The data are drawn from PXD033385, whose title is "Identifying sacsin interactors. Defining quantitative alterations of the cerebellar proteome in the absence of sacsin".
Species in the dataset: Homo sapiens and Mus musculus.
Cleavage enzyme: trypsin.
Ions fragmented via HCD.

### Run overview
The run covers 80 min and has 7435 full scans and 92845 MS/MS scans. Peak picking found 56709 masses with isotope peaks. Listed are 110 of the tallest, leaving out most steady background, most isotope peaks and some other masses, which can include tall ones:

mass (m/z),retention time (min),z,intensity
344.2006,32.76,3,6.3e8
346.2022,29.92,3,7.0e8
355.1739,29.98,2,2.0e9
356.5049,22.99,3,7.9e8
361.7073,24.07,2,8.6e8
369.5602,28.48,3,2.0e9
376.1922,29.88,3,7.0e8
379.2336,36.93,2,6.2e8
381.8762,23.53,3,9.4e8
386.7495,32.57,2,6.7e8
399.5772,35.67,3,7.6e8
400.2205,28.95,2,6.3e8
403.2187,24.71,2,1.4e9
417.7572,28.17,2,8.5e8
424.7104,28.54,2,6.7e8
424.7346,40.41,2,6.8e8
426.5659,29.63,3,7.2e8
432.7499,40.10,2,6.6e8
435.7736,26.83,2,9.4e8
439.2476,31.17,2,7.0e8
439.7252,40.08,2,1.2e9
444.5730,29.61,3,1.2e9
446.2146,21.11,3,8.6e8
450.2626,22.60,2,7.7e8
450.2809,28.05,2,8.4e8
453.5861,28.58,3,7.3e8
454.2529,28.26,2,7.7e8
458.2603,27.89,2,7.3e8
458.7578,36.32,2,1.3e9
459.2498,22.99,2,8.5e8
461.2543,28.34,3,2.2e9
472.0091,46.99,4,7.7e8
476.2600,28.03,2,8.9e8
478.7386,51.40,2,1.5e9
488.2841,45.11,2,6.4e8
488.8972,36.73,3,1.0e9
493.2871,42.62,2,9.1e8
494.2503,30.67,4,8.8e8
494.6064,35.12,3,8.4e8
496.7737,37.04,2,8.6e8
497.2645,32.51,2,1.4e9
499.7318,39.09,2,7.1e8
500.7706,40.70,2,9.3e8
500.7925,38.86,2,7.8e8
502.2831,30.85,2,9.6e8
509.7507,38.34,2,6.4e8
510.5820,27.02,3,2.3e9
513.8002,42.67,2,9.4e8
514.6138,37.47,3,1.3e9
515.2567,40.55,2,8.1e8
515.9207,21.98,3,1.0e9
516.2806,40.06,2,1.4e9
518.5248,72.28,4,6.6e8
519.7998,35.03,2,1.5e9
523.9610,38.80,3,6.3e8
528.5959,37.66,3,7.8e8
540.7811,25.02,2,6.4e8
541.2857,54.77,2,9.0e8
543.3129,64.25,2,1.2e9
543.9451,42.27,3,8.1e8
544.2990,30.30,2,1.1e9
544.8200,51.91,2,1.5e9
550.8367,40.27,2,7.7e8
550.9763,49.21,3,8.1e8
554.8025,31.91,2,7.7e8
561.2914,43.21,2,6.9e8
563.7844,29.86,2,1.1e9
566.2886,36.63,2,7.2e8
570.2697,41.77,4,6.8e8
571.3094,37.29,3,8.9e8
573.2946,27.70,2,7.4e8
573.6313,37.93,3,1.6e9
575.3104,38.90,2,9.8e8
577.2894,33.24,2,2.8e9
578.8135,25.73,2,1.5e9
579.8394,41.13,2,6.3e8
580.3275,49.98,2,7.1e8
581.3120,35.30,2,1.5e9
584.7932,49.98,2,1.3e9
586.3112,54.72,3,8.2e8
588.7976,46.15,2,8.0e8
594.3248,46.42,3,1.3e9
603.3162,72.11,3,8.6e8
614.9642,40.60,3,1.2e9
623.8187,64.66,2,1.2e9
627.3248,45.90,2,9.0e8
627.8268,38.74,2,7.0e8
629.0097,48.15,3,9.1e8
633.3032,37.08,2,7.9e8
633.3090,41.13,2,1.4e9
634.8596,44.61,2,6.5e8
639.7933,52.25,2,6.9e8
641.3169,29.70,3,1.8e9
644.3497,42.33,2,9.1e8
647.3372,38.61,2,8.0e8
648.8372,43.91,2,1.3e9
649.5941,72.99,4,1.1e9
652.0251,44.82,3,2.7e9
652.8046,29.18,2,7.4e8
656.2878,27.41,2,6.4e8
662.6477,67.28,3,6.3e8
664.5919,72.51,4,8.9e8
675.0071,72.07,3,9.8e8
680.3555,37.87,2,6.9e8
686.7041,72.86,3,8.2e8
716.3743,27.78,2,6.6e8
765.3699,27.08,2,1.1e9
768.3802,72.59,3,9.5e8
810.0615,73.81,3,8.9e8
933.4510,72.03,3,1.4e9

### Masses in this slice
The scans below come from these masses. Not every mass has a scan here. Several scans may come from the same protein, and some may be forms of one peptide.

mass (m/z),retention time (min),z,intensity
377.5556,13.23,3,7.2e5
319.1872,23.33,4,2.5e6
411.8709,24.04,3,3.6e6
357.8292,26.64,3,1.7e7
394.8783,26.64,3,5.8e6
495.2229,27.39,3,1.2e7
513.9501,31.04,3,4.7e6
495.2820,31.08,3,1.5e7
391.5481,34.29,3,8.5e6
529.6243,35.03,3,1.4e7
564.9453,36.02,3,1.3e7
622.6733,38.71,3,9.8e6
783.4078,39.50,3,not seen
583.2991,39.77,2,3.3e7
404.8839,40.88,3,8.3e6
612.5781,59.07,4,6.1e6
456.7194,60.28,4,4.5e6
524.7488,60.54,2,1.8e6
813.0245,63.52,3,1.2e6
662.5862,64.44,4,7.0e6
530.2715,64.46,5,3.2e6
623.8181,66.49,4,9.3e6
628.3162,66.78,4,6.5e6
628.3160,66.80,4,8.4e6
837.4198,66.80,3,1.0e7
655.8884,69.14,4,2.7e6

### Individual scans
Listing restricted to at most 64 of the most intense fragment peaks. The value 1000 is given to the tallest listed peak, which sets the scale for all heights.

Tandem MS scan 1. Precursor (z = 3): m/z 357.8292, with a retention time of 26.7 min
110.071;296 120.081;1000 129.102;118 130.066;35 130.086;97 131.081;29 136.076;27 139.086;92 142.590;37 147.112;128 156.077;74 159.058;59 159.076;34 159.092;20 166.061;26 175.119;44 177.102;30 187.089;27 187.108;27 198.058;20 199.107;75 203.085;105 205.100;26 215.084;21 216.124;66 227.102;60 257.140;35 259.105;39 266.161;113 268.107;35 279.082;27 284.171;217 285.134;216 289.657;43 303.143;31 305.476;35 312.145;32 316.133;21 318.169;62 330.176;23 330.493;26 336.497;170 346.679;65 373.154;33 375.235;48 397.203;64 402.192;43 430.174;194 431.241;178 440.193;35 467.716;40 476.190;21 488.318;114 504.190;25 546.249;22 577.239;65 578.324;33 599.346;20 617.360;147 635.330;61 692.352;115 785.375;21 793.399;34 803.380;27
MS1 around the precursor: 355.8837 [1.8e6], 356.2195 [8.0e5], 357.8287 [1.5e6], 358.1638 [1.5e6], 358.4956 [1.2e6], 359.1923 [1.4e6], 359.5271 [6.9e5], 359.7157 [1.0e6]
Hits:
1. M[+15.9949]MTGGFFHK | tentative
2. MM[+15.9949]TGGFFHK | tentative
Localization is not certain.
Source protein: 4-aminobutyrate aminotransferase, mitochondrial (Abat, P61922)
What each peak is for the leading candidate:
mz,ion
147.112,y1 +K
284.171,y2 +H
142.590,y2++
431.241,y3 +F
216.124,y3++
289.657,y4++ +F
635.330,y5 +G
318.169,y5++
692.352,y6 +G
346.679,y6++
793.399,y7 +T
397.203,y7++
279.082,b2 +M[+15.9949]M
129.102,y1-H2O
130.086,y1-NH3
266.161,y2-H2O
215.084,b2-CH4SO
316.133,b3-CH4SO
373.154,b4-CH4SO
430.174,b5-CH4SO
577.239,b6-CH4SO
336.497,precursor-CH4SO+++
131.081,internal-TG-CO
159.076,internal-TG
257.140,internal-FH-CO
285.134,internal-FH
110.071,imm(H)
120.081,imm(F)

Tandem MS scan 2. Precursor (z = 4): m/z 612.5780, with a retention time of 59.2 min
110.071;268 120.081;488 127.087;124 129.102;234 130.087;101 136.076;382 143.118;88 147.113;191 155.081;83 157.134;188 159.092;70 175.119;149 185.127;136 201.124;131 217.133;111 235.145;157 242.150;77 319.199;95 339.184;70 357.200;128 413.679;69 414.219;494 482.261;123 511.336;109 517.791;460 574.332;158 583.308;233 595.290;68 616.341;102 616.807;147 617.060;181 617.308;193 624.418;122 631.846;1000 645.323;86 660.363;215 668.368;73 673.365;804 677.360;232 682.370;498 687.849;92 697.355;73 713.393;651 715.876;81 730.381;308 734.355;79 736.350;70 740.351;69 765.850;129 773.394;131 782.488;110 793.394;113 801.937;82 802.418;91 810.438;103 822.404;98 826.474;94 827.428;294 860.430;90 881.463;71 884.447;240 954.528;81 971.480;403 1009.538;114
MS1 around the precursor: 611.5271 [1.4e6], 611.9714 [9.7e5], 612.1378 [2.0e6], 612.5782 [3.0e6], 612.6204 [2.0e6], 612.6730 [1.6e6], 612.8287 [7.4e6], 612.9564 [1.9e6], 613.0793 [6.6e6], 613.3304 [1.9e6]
Hits:
1. RALVAIGTHDLDTLSGPFTYTAK | confident
Source protein: Phenylalanine--tRNA ligase beta subunit (Farsb, Q9WUA2)
What each peak is:
mz,ion
147.113,y1 +K
319.199,y3 +TA
482.261,y4 +Y
583.308,y5 +T
730.381,y6 +F
827.428,y7 +P
414.219,y7++
884.447,y8 +G
971.480,y9 +S
511.336,b5
624.418,b6 +I
782.488,b8 +GT
517.791,b10++ +HD
574.332,b11++ +L
631.846,b12++ +D
682.370,b13++ +T
129.102,y1-H2O
130.087,y1-NH3
201.124,y2-NH3
673.365,b13-H2O++
801.937,b16-H2O++
802.418,b16-NH3++
127.087,internal-GP-CO
155.081,internal-GP
242.150,internal-AIG
110.071,imm(H)
120.081,imm(F)
136.076,imm(Y)
Apparently also in the isolation window: ALASPEQLAQLPSSGLPR (3+), giving y1 175.119, b2 185.127, y6 616.341, b7 697.355, y7 713.393, b8 810.438, y8 826.474, b10 1009.538

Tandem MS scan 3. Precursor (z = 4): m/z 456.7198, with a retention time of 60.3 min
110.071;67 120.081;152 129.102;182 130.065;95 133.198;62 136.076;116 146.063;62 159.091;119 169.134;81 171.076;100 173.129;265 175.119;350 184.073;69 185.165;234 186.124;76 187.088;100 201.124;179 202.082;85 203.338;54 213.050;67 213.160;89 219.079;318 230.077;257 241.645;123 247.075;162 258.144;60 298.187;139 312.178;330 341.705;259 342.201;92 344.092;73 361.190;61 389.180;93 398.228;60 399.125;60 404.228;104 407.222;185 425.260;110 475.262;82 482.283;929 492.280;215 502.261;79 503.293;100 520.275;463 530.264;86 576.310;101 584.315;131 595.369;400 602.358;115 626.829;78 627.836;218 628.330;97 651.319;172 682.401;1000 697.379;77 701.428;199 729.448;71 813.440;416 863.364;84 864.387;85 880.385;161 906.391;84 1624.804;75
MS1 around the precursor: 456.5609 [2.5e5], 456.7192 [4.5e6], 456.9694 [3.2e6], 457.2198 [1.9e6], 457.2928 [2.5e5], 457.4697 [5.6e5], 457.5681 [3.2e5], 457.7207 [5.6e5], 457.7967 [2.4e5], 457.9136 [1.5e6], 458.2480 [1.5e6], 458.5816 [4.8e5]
Hits:
1. KYDLMNDMMSLGIHR | confident
Source protein: 2-methoxy-6-polyprenyl-1,4-benzoquinol methylase, mitochondrial (Coq5, Q9CXI0)
What each peak is:
mz,ion
175.119,y1 +R
312.178,y2 +H
425.260,y3 +I
482.283,y4 +G
241.645,y4++
595.369,y5 +L
298.187,y5++
682.401,y6 +S
341.705,y6++
813.440,y7 +M
407.222,y7++
530.264,y9++ +DM
520.275,b4
651.319,b5 +M
880.385,b7 +ND
389.180,b3-H2O
502.261,b4-H2O
863.364,b7-NH3
492.280,a4
173.129,internal-SL-CO
201.124,internal-SL
202.082,internal-ND-CO
219.079,internal-MS
230.077,internal-ND
247.075,internal-DM
258.144,internal-SLG
110.071,imm(H)
136.076,imm(Y)

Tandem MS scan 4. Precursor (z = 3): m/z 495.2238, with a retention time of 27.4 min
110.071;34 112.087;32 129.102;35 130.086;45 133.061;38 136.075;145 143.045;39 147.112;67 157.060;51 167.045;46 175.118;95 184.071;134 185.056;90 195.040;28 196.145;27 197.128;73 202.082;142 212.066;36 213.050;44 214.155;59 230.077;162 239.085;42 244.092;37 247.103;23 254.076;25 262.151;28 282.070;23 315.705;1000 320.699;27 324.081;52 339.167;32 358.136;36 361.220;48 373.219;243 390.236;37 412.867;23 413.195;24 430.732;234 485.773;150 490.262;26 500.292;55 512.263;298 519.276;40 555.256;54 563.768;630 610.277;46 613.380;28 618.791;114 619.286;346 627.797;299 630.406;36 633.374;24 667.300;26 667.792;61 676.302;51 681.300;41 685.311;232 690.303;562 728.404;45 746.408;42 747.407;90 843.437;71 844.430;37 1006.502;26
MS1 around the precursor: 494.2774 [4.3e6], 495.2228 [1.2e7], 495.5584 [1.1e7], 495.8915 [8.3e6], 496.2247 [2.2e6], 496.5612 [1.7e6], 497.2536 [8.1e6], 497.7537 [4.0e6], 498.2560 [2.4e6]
Hits:
1. NDQCYDDIRVSR | confident
Source protein: Coronin-1C (Coro1c, Q9WUM4)
What each peak is:
mz,ion
175.118,y1 +R
262.151,y2 +S
361.220,y3 +V
630.406,y5 +IR
315.705,y5++
373.219,y6++ +D
430.732,y7++ +D
512.263,y8++ +Y
563.768,y9++ +C
627.797,y10++ +Q
685.311,y11++ +D
230.077,b2 +ND
358.136,b3 +Q
500.292,y4-NH3
613.380,y5-NH3
728.404,y6-NH3
843.437,y7-NH3
1006.502,y8-NH3
555.256,y9-NH3++
618.791,y10-H2O++
619.286,y10-NH3++
676.302,y11-H2O++
212.066,b2-H2O
213.050,b2-NH3
202.082,a2
244.092,internal-DQ
112.087,imm(R-NH3)
136.075,imm(Y)

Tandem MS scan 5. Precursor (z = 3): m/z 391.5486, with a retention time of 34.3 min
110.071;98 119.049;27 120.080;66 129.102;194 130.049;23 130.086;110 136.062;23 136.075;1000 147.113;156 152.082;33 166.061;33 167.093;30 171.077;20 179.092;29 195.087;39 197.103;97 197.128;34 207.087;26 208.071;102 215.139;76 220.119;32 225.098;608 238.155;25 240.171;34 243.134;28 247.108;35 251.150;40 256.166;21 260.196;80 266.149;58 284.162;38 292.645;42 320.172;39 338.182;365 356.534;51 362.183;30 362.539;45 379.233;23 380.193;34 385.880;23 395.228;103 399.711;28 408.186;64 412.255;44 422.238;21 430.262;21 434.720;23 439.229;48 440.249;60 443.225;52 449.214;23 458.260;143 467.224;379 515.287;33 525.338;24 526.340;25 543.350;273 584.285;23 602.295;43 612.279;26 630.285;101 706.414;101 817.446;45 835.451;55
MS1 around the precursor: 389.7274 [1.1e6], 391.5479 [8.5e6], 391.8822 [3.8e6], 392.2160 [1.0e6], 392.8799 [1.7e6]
Hits:
1. SHLEYLST[-18.0106]LK | tentative
2. SHLEYLS[-18.0106]TLK | doubtful
Localization is not certain.
Source protein: Amino acid transporter heavy chain SLC3A2 (Slc3a2, P10852)
What each peak is for the leading candidate:
mz,ion
147.113,y1 +K
260.196,y2 +L
430.262,y4 +ST[-18.0106]
543.350,y5 +L
706.414,y6 +Y
835.451,y7 +E
362.539,y9+++ +HL
225.098,b2 +SH
338.182,b3 +L
467.224,b4 +E
630.285,b5 +Y
129.102,y1-H2O
130.086,y1-NH3
412.255,y4-H2O
525.338,y5-H2O
817.446,y7-H2O
207.087,b2-H2O
320.172,b3-H2O
449.214,b4-H2O
612.279,b5-H2O
197.103,a2
439.229,a4
602.295,a5
171.077,internal-ST[-18.0106]
197.128,internal-T[-18.0106]L
215.139,internal-LE-CO
243.134,internal-LE
251.150,internal-HL
266.149,internal-LST[-18.0106]-H2O
284.162,internal-LST[-18.0106]
362.183,internal-HLE-H2O
380.193,internal-HLE
110.071,imm(H)
136.075,imm(Y)

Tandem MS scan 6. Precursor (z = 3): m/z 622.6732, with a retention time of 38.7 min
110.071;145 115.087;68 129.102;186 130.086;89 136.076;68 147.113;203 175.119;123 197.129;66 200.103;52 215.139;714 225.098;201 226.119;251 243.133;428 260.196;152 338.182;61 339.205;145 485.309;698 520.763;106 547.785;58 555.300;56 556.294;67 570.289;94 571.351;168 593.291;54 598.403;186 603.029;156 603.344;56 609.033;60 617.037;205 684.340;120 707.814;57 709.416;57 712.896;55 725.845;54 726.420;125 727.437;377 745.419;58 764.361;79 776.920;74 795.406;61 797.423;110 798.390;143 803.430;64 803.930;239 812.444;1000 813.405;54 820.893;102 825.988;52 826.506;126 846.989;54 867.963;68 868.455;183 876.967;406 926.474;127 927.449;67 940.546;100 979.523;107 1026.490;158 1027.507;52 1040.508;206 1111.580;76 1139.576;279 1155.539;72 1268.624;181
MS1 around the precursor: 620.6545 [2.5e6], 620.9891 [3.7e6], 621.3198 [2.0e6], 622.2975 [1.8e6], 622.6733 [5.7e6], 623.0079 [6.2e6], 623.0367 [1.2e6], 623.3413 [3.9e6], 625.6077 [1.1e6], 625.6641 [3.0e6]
Hits:
1. LEAQRAQENVELPQLK | confident
Source protein: A-kinase anchor protein 12 (Akap12, Q9WTQ5)
What each peak is:
mz,ion
147.113,y1 +K
260.196,y2 +L
485.309,y4 +PQ
598.403,y5 +L
727.437,y6 +E
826.506,y7 +V
940.546,y8 +N
712.896,y12++
776.920,y13++ +Q
812.444,y14++ +A
876.967,y15++ +E
243.133,b2 +LE
797.423,b7
926.474,b8 +E
1040.508,b9 +N
520.763,b9++
1139.576,b10 +V
570.289,b10++
1268.624,b11 +E
129.102,y1-H2O
130.086,y1-NH3
709.416,y6-H2O
803.430,y14-H2O++
803.930,y14-NH3++
867.963,y15-H2O++
868.455,y15-NH3++
795.406,b14-NH3++
215.139,a2
1111.580,a10
200.103,internal-AQ
226.119,internal-PQ
339.205,internal-LPQ

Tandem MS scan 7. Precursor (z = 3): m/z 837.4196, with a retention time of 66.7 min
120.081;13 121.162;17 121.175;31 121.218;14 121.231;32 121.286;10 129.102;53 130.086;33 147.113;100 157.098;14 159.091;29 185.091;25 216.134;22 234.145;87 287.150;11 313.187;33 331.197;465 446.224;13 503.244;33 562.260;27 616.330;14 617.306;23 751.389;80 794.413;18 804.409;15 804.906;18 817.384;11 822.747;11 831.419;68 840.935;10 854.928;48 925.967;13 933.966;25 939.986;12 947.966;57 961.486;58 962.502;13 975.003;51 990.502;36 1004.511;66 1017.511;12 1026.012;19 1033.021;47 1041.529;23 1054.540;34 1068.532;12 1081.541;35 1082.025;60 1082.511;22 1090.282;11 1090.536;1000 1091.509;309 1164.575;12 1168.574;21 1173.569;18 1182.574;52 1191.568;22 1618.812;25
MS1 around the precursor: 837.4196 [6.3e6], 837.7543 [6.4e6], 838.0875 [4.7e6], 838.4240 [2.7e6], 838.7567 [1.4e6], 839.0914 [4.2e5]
Hits:
1. EEFRPSAPYRIFNTWLGDPSK | confident
Source protein: 4-aminobutyrate aminotransferase, mitochondrial (Abat, P61922)
What each peak is:
mz,ion
147.113,y1 +K
234.145,y2 +S
331.197,y3 +P
446.224,y4 +D
503.244,y5 +G
616.330,y6 +L
1017.511,y9 +NTW
1164.575,y10 +F
975.003,y17++
751.389,y19+++ +FR
794.413,y20+++ +E
562.260,b4
817.384,b7 +PSA
617.306,b10++ +PYR
804.409,b13++ +IFN
854.928,b14++ +T
947.966,b15++ +W
1004.511,b16++ +L
1033.021,b17++ +G
1090.536,b18++ +D
1182.574,b20++ +PS
129.102,y1-H2O
130.086,y1-NH3
216.134,y2-H2O
313.187,y3-H2O
157.098,y3-H2O++
1081.541,b18-H2O++
1082.025,b18-NH3++
1173.569,b20-H2O++
831.419,precursor-H2O+++
185.091,internal-PS
120.081,imm(F)
159.091,imm(W)
804.906,b13++ M+1

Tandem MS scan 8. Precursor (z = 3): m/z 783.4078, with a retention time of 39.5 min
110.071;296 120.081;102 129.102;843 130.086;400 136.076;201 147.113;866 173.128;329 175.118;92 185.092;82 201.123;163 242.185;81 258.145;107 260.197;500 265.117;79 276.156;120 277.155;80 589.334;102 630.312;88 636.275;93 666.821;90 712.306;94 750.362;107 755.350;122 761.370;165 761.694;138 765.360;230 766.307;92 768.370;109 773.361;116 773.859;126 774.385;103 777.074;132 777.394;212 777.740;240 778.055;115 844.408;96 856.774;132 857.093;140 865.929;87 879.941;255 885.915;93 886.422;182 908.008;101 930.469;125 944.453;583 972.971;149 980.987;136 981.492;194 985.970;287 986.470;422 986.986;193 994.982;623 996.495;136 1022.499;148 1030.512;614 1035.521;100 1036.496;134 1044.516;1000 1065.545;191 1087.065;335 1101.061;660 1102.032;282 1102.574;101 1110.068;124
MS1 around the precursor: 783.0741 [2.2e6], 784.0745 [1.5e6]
Hits:
1. SIGC[+57.0215]DRPINYRTEPVETVLK selected as M+1 | fairly confident
Source protein: Prostaglandin reductase-3 (Ptgr3, Q8BGC4)
What each peak is:
mz,ion
147.113,y1 +K
260.197,y2 +L
908.008,y15++
201.123,b2 +SI
258.145,b3 +G
666.821,b11++
879.941,b15++
944.453,b16++ +E
994.982,b17++ +T
1044.516,b18++ +V
1101.061,b19++ +L
129.102,y1-H2O
130.086,y1-NH3
242.185,y2-H2O
1065.545,y18-NH3++
773.361,b13-NH3++
985.970,b17-H2O++
986.470,b17-NH3++
1035.521,b18-H2O++
173.128,a2
777.074,precursor-H2O+++
777.394,precursor-NH3+++
136.076,imm(Y)
773.859,b13-NH3++ M+1

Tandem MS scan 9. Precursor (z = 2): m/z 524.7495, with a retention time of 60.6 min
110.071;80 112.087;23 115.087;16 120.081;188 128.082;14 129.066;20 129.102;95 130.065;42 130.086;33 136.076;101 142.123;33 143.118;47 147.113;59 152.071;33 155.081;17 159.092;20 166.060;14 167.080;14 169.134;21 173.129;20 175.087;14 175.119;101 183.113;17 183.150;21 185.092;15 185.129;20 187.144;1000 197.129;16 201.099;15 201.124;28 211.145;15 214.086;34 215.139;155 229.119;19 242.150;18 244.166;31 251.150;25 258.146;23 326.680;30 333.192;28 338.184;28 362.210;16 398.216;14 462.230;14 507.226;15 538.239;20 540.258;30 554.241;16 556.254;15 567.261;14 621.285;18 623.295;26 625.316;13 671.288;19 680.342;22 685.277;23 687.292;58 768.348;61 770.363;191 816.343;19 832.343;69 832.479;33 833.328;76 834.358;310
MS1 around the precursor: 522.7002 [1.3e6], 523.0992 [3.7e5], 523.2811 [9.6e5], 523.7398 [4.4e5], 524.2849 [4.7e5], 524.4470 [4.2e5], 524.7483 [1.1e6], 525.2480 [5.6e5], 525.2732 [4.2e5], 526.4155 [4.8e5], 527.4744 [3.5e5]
Hits:
1. TIFM[+15.9949]W[+15.9949]YR | fairly confident
Source protein: 4-aminobutyrate aminotransferase, mitochondrial (Abat, P61922)
What each peak is:
mz,ion
175.119,y1 +R
338.184,y2 +Y
540.258,y3 +W[+15.9949]
687.292,y4 +M[+15.9949]
834.358,y5 +F
215.139,b2 +TI
362.210,b3 +F
623.295,y4-CH4SO
770.363,y5-CH4SO
197.129,b2-H2O
187.144,a2
112.087,imm(R-NH3)
120.081,imm(F)
136.076,imm(Y)
159.092,imm(W)

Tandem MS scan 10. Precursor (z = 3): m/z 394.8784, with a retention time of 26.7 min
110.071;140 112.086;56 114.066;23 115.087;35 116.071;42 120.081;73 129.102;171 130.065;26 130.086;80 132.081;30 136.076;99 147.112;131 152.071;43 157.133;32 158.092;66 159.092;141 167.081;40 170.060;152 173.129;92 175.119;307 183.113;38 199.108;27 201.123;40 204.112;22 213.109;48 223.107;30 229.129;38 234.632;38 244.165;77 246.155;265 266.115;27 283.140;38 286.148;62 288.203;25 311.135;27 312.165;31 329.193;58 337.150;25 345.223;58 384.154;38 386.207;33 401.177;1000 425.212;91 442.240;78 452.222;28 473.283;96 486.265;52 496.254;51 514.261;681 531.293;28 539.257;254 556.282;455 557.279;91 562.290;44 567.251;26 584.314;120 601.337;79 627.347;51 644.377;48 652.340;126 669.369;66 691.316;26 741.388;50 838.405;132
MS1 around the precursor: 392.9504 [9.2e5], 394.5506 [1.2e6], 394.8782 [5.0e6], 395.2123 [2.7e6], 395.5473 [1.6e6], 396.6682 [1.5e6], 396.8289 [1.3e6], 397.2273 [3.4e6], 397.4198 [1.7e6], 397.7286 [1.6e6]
Hits:
1. REDLLNN[-17.0265]VAR | leaning
Source protein: 4-aminobutyrate aminotransferase, mitochondrial (Abat, P61922), if the peptide is right
What each peak is:
mz,ion
175.119,y1 +R
246.155,y2 +A
345.223,y3 +V
442.240,y4 +N[-17.0265]
556.282,y5 +N
669.369,y6 +L
286.148,b2 +RE
401.177,b3 +D
514.261,b4 +L
627.347,b5 +L
741.388,b6 +N
838.405,b7 +N[-17.0265]
158.092,y1-NH3
229.129,y2-NH3
425.212,y4-NH3
213.109,y4-NH3++
539.257,y5-NH3
652.340,y6-NH3
384.154,b3-NH3
496.254,b4-H2O
486.265,a4
311.135,internal-NN[-17.0265]V
112.086,imm(R-NH3)

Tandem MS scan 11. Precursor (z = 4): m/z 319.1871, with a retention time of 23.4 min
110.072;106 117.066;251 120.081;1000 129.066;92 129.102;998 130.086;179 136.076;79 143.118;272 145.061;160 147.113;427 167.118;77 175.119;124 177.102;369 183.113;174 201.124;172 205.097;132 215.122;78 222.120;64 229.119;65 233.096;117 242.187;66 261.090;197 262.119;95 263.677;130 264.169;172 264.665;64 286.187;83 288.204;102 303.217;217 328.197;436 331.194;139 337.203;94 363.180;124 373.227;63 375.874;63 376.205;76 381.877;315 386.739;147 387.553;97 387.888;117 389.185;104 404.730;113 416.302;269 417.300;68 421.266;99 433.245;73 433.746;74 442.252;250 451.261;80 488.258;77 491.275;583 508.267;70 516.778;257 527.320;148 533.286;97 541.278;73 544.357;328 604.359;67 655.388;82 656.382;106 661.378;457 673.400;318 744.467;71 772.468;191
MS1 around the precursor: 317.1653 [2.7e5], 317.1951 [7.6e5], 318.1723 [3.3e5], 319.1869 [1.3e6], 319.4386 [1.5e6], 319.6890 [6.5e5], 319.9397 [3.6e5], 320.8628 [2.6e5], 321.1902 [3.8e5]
Hits:
1. LKMEVEQLRK | confident
Source protein: Guanine nucleotide-binding protein G(I)/G(S)/G(O) subunit gamma-11 (Gng11, P61953)
What each peak is:
mz,ion
147.113,y1 +K
303.217,y2 +R
416.302,y3 +L
544.357,y4 +Q
673.400,y5 +E
337.203,y5++
772.468,y6 +V
386.739,y6++
451.261,y7++ +E
516.778,y8++ +M
387.553,y9+++ +K
242.187,b2 +LK
373.227,b3 +M
129.102,y1-H2O
130.086,y1-NH3
286.187,y2-NH3
264.169,y4-NH3++
655.388,y5-H2O
328.197,y5-H2O++
442.252,y7-H2O++
508.267,y8-NH3++
389.185,internal-KME
488.258,internal-KMEV
387.888,y9+++ M+1

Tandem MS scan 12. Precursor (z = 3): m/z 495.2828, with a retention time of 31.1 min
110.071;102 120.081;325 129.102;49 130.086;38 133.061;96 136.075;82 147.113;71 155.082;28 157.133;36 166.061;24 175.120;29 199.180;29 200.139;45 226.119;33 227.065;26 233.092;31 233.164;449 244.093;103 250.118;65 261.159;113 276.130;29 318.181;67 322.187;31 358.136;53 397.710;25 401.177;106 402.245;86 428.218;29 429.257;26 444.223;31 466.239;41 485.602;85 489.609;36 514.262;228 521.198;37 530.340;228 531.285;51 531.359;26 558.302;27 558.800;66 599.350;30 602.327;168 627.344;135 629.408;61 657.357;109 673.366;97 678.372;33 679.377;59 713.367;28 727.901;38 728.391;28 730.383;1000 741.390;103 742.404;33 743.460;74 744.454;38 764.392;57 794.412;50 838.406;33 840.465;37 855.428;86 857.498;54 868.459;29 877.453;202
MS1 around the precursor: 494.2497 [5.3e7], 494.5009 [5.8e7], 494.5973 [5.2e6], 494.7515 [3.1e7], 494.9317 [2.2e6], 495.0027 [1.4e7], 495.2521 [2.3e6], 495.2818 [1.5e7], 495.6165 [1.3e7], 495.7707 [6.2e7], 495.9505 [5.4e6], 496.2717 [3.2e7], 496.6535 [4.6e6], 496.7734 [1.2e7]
Hits:
1. REDLLNNVARVGK | confident
Source protein: 4-aminobutyrate aminotransferase, mitochondrial (Abat, P61922)
What each peak is:
mz,ion
147.113,y1 +K
530.340,y5
629.408,y6 +V
743.460,y7 +N
857.498,y8 +N
429.257,y8++
401.177,b3 +RED
514.262,b4 +L
627.344,b5 +L
741.390,b6 +N
855.428,b7 +N
428.218,b7++
129.102,y1-H2O
130.086,y1-NH3
840.465,y8-NH3
838.406,b7-NH3
599.350,a5
489.609,precursor-NH3+++
Apparently also in the isolation window: LFGAAEVQR (2+), giving y1 175.120, b2 261.159, b3 318.181, y3 402.245, y4 531.285, y5 602.327, y6 673.366, y7 730.383, y8 877.453

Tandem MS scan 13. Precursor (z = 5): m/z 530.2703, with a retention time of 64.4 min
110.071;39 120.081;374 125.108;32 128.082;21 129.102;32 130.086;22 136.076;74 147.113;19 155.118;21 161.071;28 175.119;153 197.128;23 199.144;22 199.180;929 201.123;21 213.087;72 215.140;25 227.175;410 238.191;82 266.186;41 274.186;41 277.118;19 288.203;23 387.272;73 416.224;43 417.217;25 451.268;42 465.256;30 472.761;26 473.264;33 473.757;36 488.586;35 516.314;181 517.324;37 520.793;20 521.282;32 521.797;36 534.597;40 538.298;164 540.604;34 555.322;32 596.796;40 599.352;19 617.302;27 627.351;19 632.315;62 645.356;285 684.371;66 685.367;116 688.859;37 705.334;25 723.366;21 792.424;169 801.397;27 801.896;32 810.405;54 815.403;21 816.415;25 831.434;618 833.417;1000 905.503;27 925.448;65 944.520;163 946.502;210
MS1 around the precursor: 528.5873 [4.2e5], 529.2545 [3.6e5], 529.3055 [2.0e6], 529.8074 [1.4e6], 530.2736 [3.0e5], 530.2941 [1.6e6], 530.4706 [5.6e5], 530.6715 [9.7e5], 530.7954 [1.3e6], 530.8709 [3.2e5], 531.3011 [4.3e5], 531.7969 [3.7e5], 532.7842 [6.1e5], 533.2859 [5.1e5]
Hits:
1. ERSLLHGDFHALSSSPDLFSYIR | confident
Source protein: Amino acid transporter heavy chain SLC3A2 (Slc3a2, P10852)
What each peak is:
mz,ion
175.119,y1 +R
288.203,y2 +I
451.268,y3 +Y
538.298,y4 +S
685.367,y5 +F
599.352,b5
596.796,b10++
632.315,b11++ +A
688.859,b12++ +L
488.586,b13+++ +S
925.448,b17++
617.302,b17+++
723.366,b13-H2O++
810.405,b15-H2O++
110.071,imm(H)
120.081,imm(F)
136.076,imm(Y)

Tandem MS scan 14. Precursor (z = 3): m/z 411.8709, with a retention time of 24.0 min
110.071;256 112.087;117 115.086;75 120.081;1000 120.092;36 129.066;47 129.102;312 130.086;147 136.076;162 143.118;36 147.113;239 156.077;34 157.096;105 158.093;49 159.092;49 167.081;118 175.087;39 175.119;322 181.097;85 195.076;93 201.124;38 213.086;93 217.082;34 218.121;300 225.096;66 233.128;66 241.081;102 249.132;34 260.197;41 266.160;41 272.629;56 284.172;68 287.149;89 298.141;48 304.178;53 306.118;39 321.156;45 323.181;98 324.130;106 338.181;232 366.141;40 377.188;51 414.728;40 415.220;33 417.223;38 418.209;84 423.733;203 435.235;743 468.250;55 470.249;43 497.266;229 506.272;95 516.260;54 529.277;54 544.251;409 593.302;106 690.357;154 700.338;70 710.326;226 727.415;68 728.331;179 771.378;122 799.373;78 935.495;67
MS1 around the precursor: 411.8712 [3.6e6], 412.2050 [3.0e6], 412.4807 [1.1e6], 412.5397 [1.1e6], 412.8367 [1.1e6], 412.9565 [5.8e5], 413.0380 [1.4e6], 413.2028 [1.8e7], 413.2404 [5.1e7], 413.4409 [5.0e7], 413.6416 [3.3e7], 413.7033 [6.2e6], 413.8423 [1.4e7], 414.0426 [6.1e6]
Hits:
1. EE[-18.0106]FRPSAPYR | tentative
2. E[-18.0106]EFRPSAPYR | tentative
Localization is not certain.
Source protein: 4-aminobutyrate aminotransferase, mitochondrial (Abat, P61922)
What each peak is for the leading candidate:
mz,ion
175.119,y1 +R
338.181,y2 +Y
435.235,y3 +P
218.121,y3++
506.272,y4 +A
593.302,y5 +S
690.357,y6 +P
423.733,y7++ +R
497.266,y8++ +F
241.081,b2 +EE[-18.0106]
544.251,b4 +FR
272.629,b4++
321.156,b5++ +P
728.331,b6 +S
799.373,b7 +A
158.093,y1-NH3
417.223,y3-H2O
418.209,y3-NH3
414.728,y7-H2O++
415.220,y7-NH3++
710.326,b6-H2O
213.086,a2
700.338,a6
771.378,a7
304.178,internal-FR
112.087,imm(R-NH3)
120.081,imm(F)
136.076,imm(Y)

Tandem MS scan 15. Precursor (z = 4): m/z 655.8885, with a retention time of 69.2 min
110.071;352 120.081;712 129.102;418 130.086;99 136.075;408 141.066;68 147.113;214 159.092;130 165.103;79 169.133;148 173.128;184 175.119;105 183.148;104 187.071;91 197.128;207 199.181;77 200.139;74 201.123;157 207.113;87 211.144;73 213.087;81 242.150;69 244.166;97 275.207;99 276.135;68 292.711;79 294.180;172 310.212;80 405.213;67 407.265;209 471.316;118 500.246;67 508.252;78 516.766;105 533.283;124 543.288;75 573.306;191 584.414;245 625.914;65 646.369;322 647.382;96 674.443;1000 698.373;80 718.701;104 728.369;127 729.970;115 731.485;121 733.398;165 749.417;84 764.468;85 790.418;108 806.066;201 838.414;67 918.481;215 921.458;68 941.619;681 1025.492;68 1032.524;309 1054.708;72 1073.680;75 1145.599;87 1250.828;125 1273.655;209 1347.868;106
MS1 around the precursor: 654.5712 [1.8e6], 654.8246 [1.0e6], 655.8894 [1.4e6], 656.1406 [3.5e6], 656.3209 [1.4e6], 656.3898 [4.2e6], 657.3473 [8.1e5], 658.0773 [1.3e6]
Hits:
1. YRNVLSGQNLQPPVIPLFPVIKK | confident
Source protein: Rap guanine nucleotide exchange factor 2 (Rapgef2, Q8CHG7)
What each peak is:
mz,ion
147.113,y1 +K
275.207,y2 +K
584.414,y5 +PVI
292.711,y5++
731.485,y6 +F
941.619,y8 +PL
471.316,y8++
1054.708,y9 +I
1250.828,y11 +PV
625.914,y11++
1347.868,y12 +P
674.443,y12++
533.283,b4
646.369,b5 +L
733.398,b6 +S
790.418,b7 +G
918.481,b8 +Q
1032.524,b9 +N
516.766,b9++
1145.599,b10 +L
573.306,b10++
1273.655,b11 +Q
129.102,y1-H2O
130.086,y1-NH3
729.970,y13-NH3++
508.252,b9-NH3++
169.133,internal-PV-CO
173.128,internal-LS-CO
183.148,internal-IP-CO
197.128,internal-PV
201.123,internal-LS
211.144,internal-IP
242.150,internal-LQ
294.180,internal-PPV
310.212,internal-PVI
407.265,internal-PPVI
120.081,imm(F)
136.075,imm(Y)

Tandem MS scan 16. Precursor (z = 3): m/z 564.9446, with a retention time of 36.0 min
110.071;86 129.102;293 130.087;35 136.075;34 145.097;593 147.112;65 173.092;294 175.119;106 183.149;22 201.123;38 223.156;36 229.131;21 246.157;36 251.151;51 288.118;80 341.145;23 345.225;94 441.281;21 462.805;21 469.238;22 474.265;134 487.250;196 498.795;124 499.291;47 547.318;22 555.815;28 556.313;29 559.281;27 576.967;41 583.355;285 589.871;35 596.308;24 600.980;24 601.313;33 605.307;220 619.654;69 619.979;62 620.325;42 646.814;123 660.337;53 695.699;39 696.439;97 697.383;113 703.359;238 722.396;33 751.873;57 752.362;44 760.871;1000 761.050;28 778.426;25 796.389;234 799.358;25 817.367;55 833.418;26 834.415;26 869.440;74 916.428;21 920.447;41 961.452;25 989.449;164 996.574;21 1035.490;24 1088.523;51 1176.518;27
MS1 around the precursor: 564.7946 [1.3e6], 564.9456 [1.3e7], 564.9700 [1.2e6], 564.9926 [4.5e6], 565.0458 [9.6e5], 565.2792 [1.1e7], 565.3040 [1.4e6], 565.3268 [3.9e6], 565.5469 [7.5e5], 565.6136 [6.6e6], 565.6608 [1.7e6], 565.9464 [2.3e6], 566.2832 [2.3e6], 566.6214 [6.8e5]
Hits:
1. TADLTRDSEVMEVAR | confident
Source protein: A-kinase anchor protein 12 (Akap12, Q9WTQ5)
What each peak is:
mz,ion
175.119,y1 +R
246.157,y2 +A
345.225,y3 +V
474.265,y4 +E
605.307,y5 +M
833.418,y7 +EV
920.447,y8 +S
1035.490,y9 +D
646.814,y11++ +TR
703.359,y12++ +L
469.238,y12+++
760.871,y13++ +D
796.389,y14++ +A
173.092,b2 +TA
288.118,b3 +D
989.449,b9
1088.523,b10 +V
229.131,y2-NH3
751.873,y13-H2O++
752.362,y13-NH3++
145.097,a2
961.452,a9
834.415,y7 M+1
Apparently also in the isolation window: VRLVDIKGDPIPNEK (3+), giving y1 147.112, y4 487.250, b5 583.355, b6 696.439, y6 697.383, y8 869.440

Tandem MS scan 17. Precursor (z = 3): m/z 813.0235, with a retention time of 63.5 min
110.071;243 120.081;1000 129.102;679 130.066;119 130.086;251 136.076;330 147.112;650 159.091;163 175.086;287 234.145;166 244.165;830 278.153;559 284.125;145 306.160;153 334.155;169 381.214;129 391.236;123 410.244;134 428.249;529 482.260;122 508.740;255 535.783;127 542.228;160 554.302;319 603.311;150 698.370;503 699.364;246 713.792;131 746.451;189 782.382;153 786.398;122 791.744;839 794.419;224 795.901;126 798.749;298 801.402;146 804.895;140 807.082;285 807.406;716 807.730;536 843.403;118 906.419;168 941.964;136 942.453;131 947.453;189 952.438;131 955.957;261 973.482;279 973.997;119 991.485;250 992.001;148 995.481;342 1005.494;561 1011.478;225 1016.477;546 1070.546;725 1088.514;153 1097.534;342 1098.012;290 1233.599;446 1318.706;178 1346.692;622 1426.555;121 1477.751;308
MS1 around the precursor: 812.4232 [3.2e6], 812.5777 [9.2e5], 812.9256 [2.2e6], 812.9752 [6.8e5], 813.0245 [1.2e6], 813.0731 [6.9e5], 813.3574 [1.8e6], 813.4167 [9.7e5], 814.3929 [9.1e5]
Hits:
1. FWAHEHW[+31.9898]GLDDPADVM[+15.9949]TFSK | doubtful
Source protein: 4-aminobutyrate aminotransferase, mitochondrial (Abat, P61922), if the peptide is right
What each peak is:
mz,ion
147.112,y1 +K
234.145,y2 +S
381.214,y3 +F
482.260,y4 +T
843.403,y7 +DVM[+15.9949]
1011.478,y9 +PA
334.155,b2 +FW
542.228,b8++
713.792,b11++ +LDD
129.102,y1-H2O
130.086,y1-NH3
306.160,a2
110.071,imm(H)
120.081,imm(F)
159.091,imm(W)

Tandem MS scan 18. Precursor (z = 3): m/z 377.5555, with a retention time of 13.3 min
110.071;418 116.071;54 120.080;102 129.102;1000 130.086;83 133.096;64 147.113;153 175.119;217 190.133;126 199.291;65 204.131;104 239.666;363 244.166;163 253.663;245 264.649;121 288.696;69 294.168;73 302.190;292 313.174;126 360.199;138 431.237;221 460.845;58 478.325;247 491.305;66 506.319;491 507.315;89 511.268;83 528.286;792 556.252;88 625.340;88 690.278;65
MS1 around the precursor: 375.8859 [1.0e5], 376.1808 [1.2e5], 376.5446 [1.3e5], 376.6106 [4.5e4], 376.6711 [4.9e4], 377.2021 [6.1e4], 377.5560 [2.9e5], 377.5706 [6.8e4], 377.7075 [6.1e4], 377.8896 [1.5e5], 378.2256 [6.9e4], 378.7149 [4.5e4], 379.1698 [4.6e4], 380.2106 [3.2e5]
Hits:
1. HRLVPPAQGR | confident
Source protein: E3 ubiquitin-protein ligase TRIM9 (Trim9, Q8C7M3)
What each peak is:
mz,ion
175.119,y1 +R
360.199,y3 +QG
431.237,y4 +A
528.286,y5 +P
264.649,y5++
625.340,y6 +P
313.174,y6++
294.168,b2 +HR
204.131,b3++ +L
506.319,b4 +V
253.663,b4++
302.190,b5++ +P
511.268,y5-NH3
478.325,a4
110.071,imm(H)

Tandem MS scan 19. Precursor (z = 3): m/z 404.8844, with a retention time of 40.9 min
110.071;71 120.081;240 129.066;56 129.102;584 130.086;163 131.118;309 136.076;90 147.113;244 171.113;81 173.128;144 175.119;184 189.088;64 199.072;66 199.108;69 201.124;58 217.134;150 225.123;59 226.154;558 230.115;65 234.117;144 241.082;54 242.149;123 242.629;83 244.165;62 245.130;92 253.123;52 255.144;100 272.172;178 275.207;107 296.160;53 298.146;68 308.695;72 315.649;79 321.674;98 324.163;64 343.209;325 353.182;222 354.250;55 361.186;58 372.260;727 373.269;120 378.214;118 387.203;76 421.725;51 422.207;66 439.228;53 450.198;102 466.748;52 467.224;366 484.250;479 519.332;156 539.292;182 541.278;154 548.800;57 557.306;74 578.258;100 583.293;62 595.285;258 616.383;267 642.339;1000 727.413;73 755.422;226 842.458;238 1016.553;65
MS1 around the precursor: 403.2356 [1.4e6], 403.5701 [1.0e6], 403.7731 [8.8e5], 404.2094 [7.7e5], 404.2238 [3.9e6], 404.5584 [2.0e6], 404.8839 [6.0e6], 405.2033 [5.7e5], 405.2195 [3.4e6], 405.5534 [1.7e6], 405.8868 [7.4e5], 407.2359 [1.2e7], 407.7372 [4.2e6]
Hits:
1. LQESLMS[-18.0106]VAPR | fairly confident
Source protein: 4-aminobutyrate aminotransferase, mitochondrial (Abat, P61922)
What each peak is:
mz,ion
175.119,y1 +R
272.172,y2 +P
343.209,y3 +A
642.339,y6 +MS[-18.0106]V
321.674,y6++
755.422,y7 +L
378.214,y7++
842.458,y8 +S
421.725,y8++
242.149,b2 +LQ
255.144,y2-NH3
541.278,y10-H2O++
225.123,b2-NH3
353.182,b3-H2O

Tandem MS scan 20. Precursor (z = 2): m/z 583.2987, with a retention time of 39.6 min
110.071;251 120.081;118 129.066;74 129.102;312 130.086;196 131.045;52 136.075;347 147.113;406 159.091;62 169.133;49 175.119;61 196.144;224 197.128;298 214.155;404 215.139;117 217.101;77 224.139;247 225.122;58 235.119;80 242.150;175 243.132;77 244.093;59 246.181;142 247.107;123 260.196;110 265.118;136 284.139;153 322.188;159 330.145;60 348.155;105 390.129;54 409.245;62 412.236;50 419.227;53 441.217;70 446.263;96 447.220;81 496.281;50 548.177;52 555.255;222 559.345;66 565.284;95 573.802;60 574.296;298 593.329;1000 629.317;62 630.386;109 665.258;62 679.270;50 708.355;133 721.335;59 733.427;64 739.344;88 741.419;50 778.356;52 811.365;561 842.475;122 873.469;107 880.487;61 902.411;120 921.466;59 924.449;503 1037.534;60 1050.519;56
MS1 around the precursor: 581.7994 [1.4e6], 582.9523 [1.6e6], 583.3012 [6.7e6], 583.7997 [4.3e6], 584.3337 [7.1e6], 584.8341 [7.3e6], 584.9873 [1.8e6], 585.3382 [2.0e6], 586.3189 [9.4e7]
Hits:
1. QLICDPSYVK | confident
Source protein: Rab GDP dissociation inhibitor beta (Gdi2, Q61598)
What each peak is:
mz,ion
147.113,y1 +K
246.181,y2 +V
409.245,y3 +Y
496.281,y4 +S
593.329,y5 +P
708.355,y6 +D
811.365,y7 +C
924.449,y8 +I
1037.534,y9 +L
242.150,b2 +QL
129.102,y1-H2O
130.086,y1-NH3
224.139,b2-H2O
225.122,b2-NH3
441.217,b4-NH3
555.255,b5-H2O
739.344,b7-H2O
902.411,b8-H2O
214.155,a2
574.296,precursor-H2O++
217.101,internal-IC
330.145,internal-PSY-H2O
348.155,internal-PSY
136.075,imm(Y)

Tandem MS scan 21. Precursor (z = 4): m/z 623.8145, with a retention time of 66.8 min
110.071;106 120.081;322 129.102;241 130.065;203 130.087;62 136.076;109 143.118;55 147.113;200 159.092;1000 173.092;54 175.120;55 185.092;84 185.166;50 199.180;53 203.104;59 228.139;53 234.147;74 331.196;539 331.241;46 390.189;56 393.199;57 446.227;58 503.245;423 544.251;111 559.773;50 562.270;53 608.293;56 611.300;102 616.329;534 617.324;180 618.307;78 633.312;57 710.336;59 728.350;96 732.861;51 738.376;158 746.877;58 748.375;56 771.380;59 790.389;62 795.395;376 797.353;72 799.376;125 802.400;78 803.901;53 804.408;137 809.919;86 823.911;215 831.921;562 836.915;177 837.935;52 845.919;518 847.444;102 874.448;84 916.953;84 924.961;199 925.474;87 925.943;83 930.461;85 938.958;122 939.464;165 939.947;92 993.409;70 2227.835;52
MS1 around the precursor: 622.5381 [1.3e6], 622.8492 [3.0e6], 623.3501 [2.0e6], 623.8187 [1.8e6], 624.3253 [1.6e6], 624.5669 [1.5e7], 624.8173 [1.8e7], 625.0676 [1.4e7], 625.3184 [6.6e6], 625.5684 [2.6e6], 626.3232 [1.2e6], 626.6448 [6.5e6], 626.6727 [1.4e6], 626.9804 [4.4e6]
Hits:
1. [-18.0106]-EEFRPSAPYRIFNTWLGDPSK | tentative
Source protein: 4-aminobutyrate aminotransferase, mitochondrial (Abat, P61922), if the peptide is right
What each peak is:
mz,ion
147.113,y1 +K
234.147,y2 +S
331.196,y3 +P
446.227,y4 +D
503.245,y5 +G
616.329,y6 +L
802.400,y7 +W
847.444,y14++
544.251,b4
799.376,b7 +PSA
608.293,b10++ +PYR
738.376,b12++ +IF
795.395,b13++ +N
845.919,b14++ +T
938.958,b15++ +W
129.102,y1-H2O
130.087,y1-NH3
393.199,y7-NH3++
790.389,y13-NH3++
874.448,y15-NH3++
836.915,b14-H2O++
771.380,a7
185.092,internal-PS
120.081,imm(F)
136.076,imm(Y)
159.092,imm(W)
939.464,b15++ M+1

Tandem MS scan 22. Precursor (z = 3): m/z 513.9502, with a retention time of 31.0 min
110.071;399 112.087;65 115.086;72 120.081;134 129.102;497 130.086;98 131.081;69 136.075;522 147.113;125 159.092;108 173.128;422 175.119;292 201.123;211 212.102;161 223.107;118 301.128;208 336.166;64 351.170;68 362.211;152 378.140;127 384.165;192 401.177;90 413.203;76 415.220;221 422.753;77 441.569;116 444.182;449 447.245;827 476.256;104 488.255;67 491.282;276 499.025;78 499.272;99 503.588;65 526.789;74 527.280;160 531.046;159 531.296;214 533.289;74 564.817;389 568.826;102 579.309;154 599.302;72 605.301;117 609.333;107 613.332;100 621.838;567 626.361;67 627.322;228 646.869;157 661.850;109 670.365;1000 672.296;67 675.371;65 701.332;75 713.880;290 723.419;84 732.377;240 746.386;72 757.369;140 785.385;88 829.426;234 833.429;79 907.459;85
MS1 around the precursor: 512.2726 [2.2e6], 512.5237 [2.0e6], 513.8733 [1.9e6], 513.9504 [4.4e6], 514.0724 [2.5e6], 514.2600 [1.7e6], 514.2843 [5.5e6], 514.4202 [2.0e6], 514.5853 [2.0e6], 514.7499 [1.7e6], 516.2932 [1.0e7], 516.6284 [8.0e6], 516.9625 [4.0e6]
Hits:
1. LSPNFHEAVTLRR | confident
Source protein: Prostaglandin reductase-3 (Ptgr3, Q8BGC4)
What each peak is:
mz,ion
175.119,y1 +R
422.753,y7++
491.282,y8++ +H
564.817,y9++ +F
621.838,y10++ +N
670.365,y11++ +P
447.245,y11+++
713.880,y12++ +S
476.256,y12+++
201.123,b2 +LS
661.850,y11-NH3++
173.128,a2
110.071,imm(H)
112.087,imm(R-NH3)
120.081,imm(F)

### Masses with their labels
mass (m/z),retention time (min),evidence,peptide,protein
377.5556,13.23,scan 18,HRLVPPAQGR,Trim9
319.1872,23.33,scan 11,LKMEVEQLRK,Gng11
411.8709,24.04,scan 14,EE[-18.0106]FRPSAPYR (site uncertain),Abat
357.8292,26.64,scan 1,M[+15.9949]MTGGFFHK (site uncertain),Abat
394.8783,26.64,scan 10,REDLLNN[-17.0265]VAR (uncertain),"Abat, if the peptide is right"
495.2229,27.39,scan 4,NDQCYDDIRVSR,Coro1c
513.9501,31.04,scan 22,LSPNFHEAVTLRR,Ptgr3
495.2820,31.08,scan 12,REDLLNNVARVGK,Abat
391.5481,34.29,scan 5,SHLEYLST[-18.0106]LK (site uncertain),Slc3a2
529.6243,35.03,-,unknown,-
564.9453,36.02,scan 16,TADLTRDSEVMEVAR,Akap12
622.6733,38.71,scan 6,LEAQRAQENVELPQLK,Akap12
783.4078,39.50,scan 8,SIGC[+57.0215]DRPINYRTEPVETVLK selected as M+1,Ptgr3
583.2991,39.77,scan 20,QLICDPSYVK,Gdi2
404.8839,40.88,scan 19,LQESLMS[-18.0106]VAPR,Abat
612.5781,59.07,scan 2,RALVAIGTHDLDTLSGPFTYTAK,Farsb
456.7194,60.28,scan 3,KYDLMNDMMSLGIHR,Coq5
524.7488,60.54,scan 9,TIFM[+15.9949]W[+15.9949]YR,Abat
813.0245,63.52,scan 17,FWAHEHW[+31.9898]GLDDPADVM[+15.9949]TFSK (only a guess),"Abat, if the peptide is right"
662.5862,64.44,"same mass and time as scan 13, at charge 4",ERSLLHGDFHALSSSPDLFSYIR,Slc3a2
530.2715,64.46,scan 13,ERSLLHGDFHALSSSPDLFSYIR,Slc3a2
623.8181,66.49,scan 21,[-18.0106]-EEFRPSAPYRIFNTWLGDPSK (only a guess),"Abat, if the peptide is right"
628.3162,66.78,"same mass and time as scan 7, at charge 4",EEFRPSAPYRIFNTWLGDPSK,Abat
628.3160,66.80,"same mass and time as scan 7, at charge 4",EEFRPSAPYRIFNTWLGDPSK,Abat
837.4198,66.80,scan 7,EEFRPSAPYRIFNTWLGDPSK,Abat
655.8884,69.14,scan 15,YRNVLSGQNLQPPVIPLFPVIKK,Rapgef2

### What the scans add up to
- Scans 1, 7, 9, 12, 14 and 19: 6 peptides of 4-aminobutyrate aminotransferase, mitochondrial (Abat, P61922). These scans cover residues 143-153, 174-180, 359-388 and 401-413 of its 500 residues. Scans 10, 17 and 21 may belong here too.
- Scans 5 and 13: 2 peptides of Amino acid transporter heavy chain SLC3A2 (Slc3a2, P10852). These scans cover residues 139-148 and 426-448 of its 526 residues.
- Scans 6 and 16: 2 peptides of A-kinase anchor protein 12 (Akap12, Q9WTQ5). These scans cover residues 840-855 and 1265-1279 of its 1684 residues.
- Scans 8 and 22: 2 peptides of Prostaglandin reductase-3 (Ptgr3, Q8BGC4). These scans cover residues 41-53 and 215-234 of its 377 residues.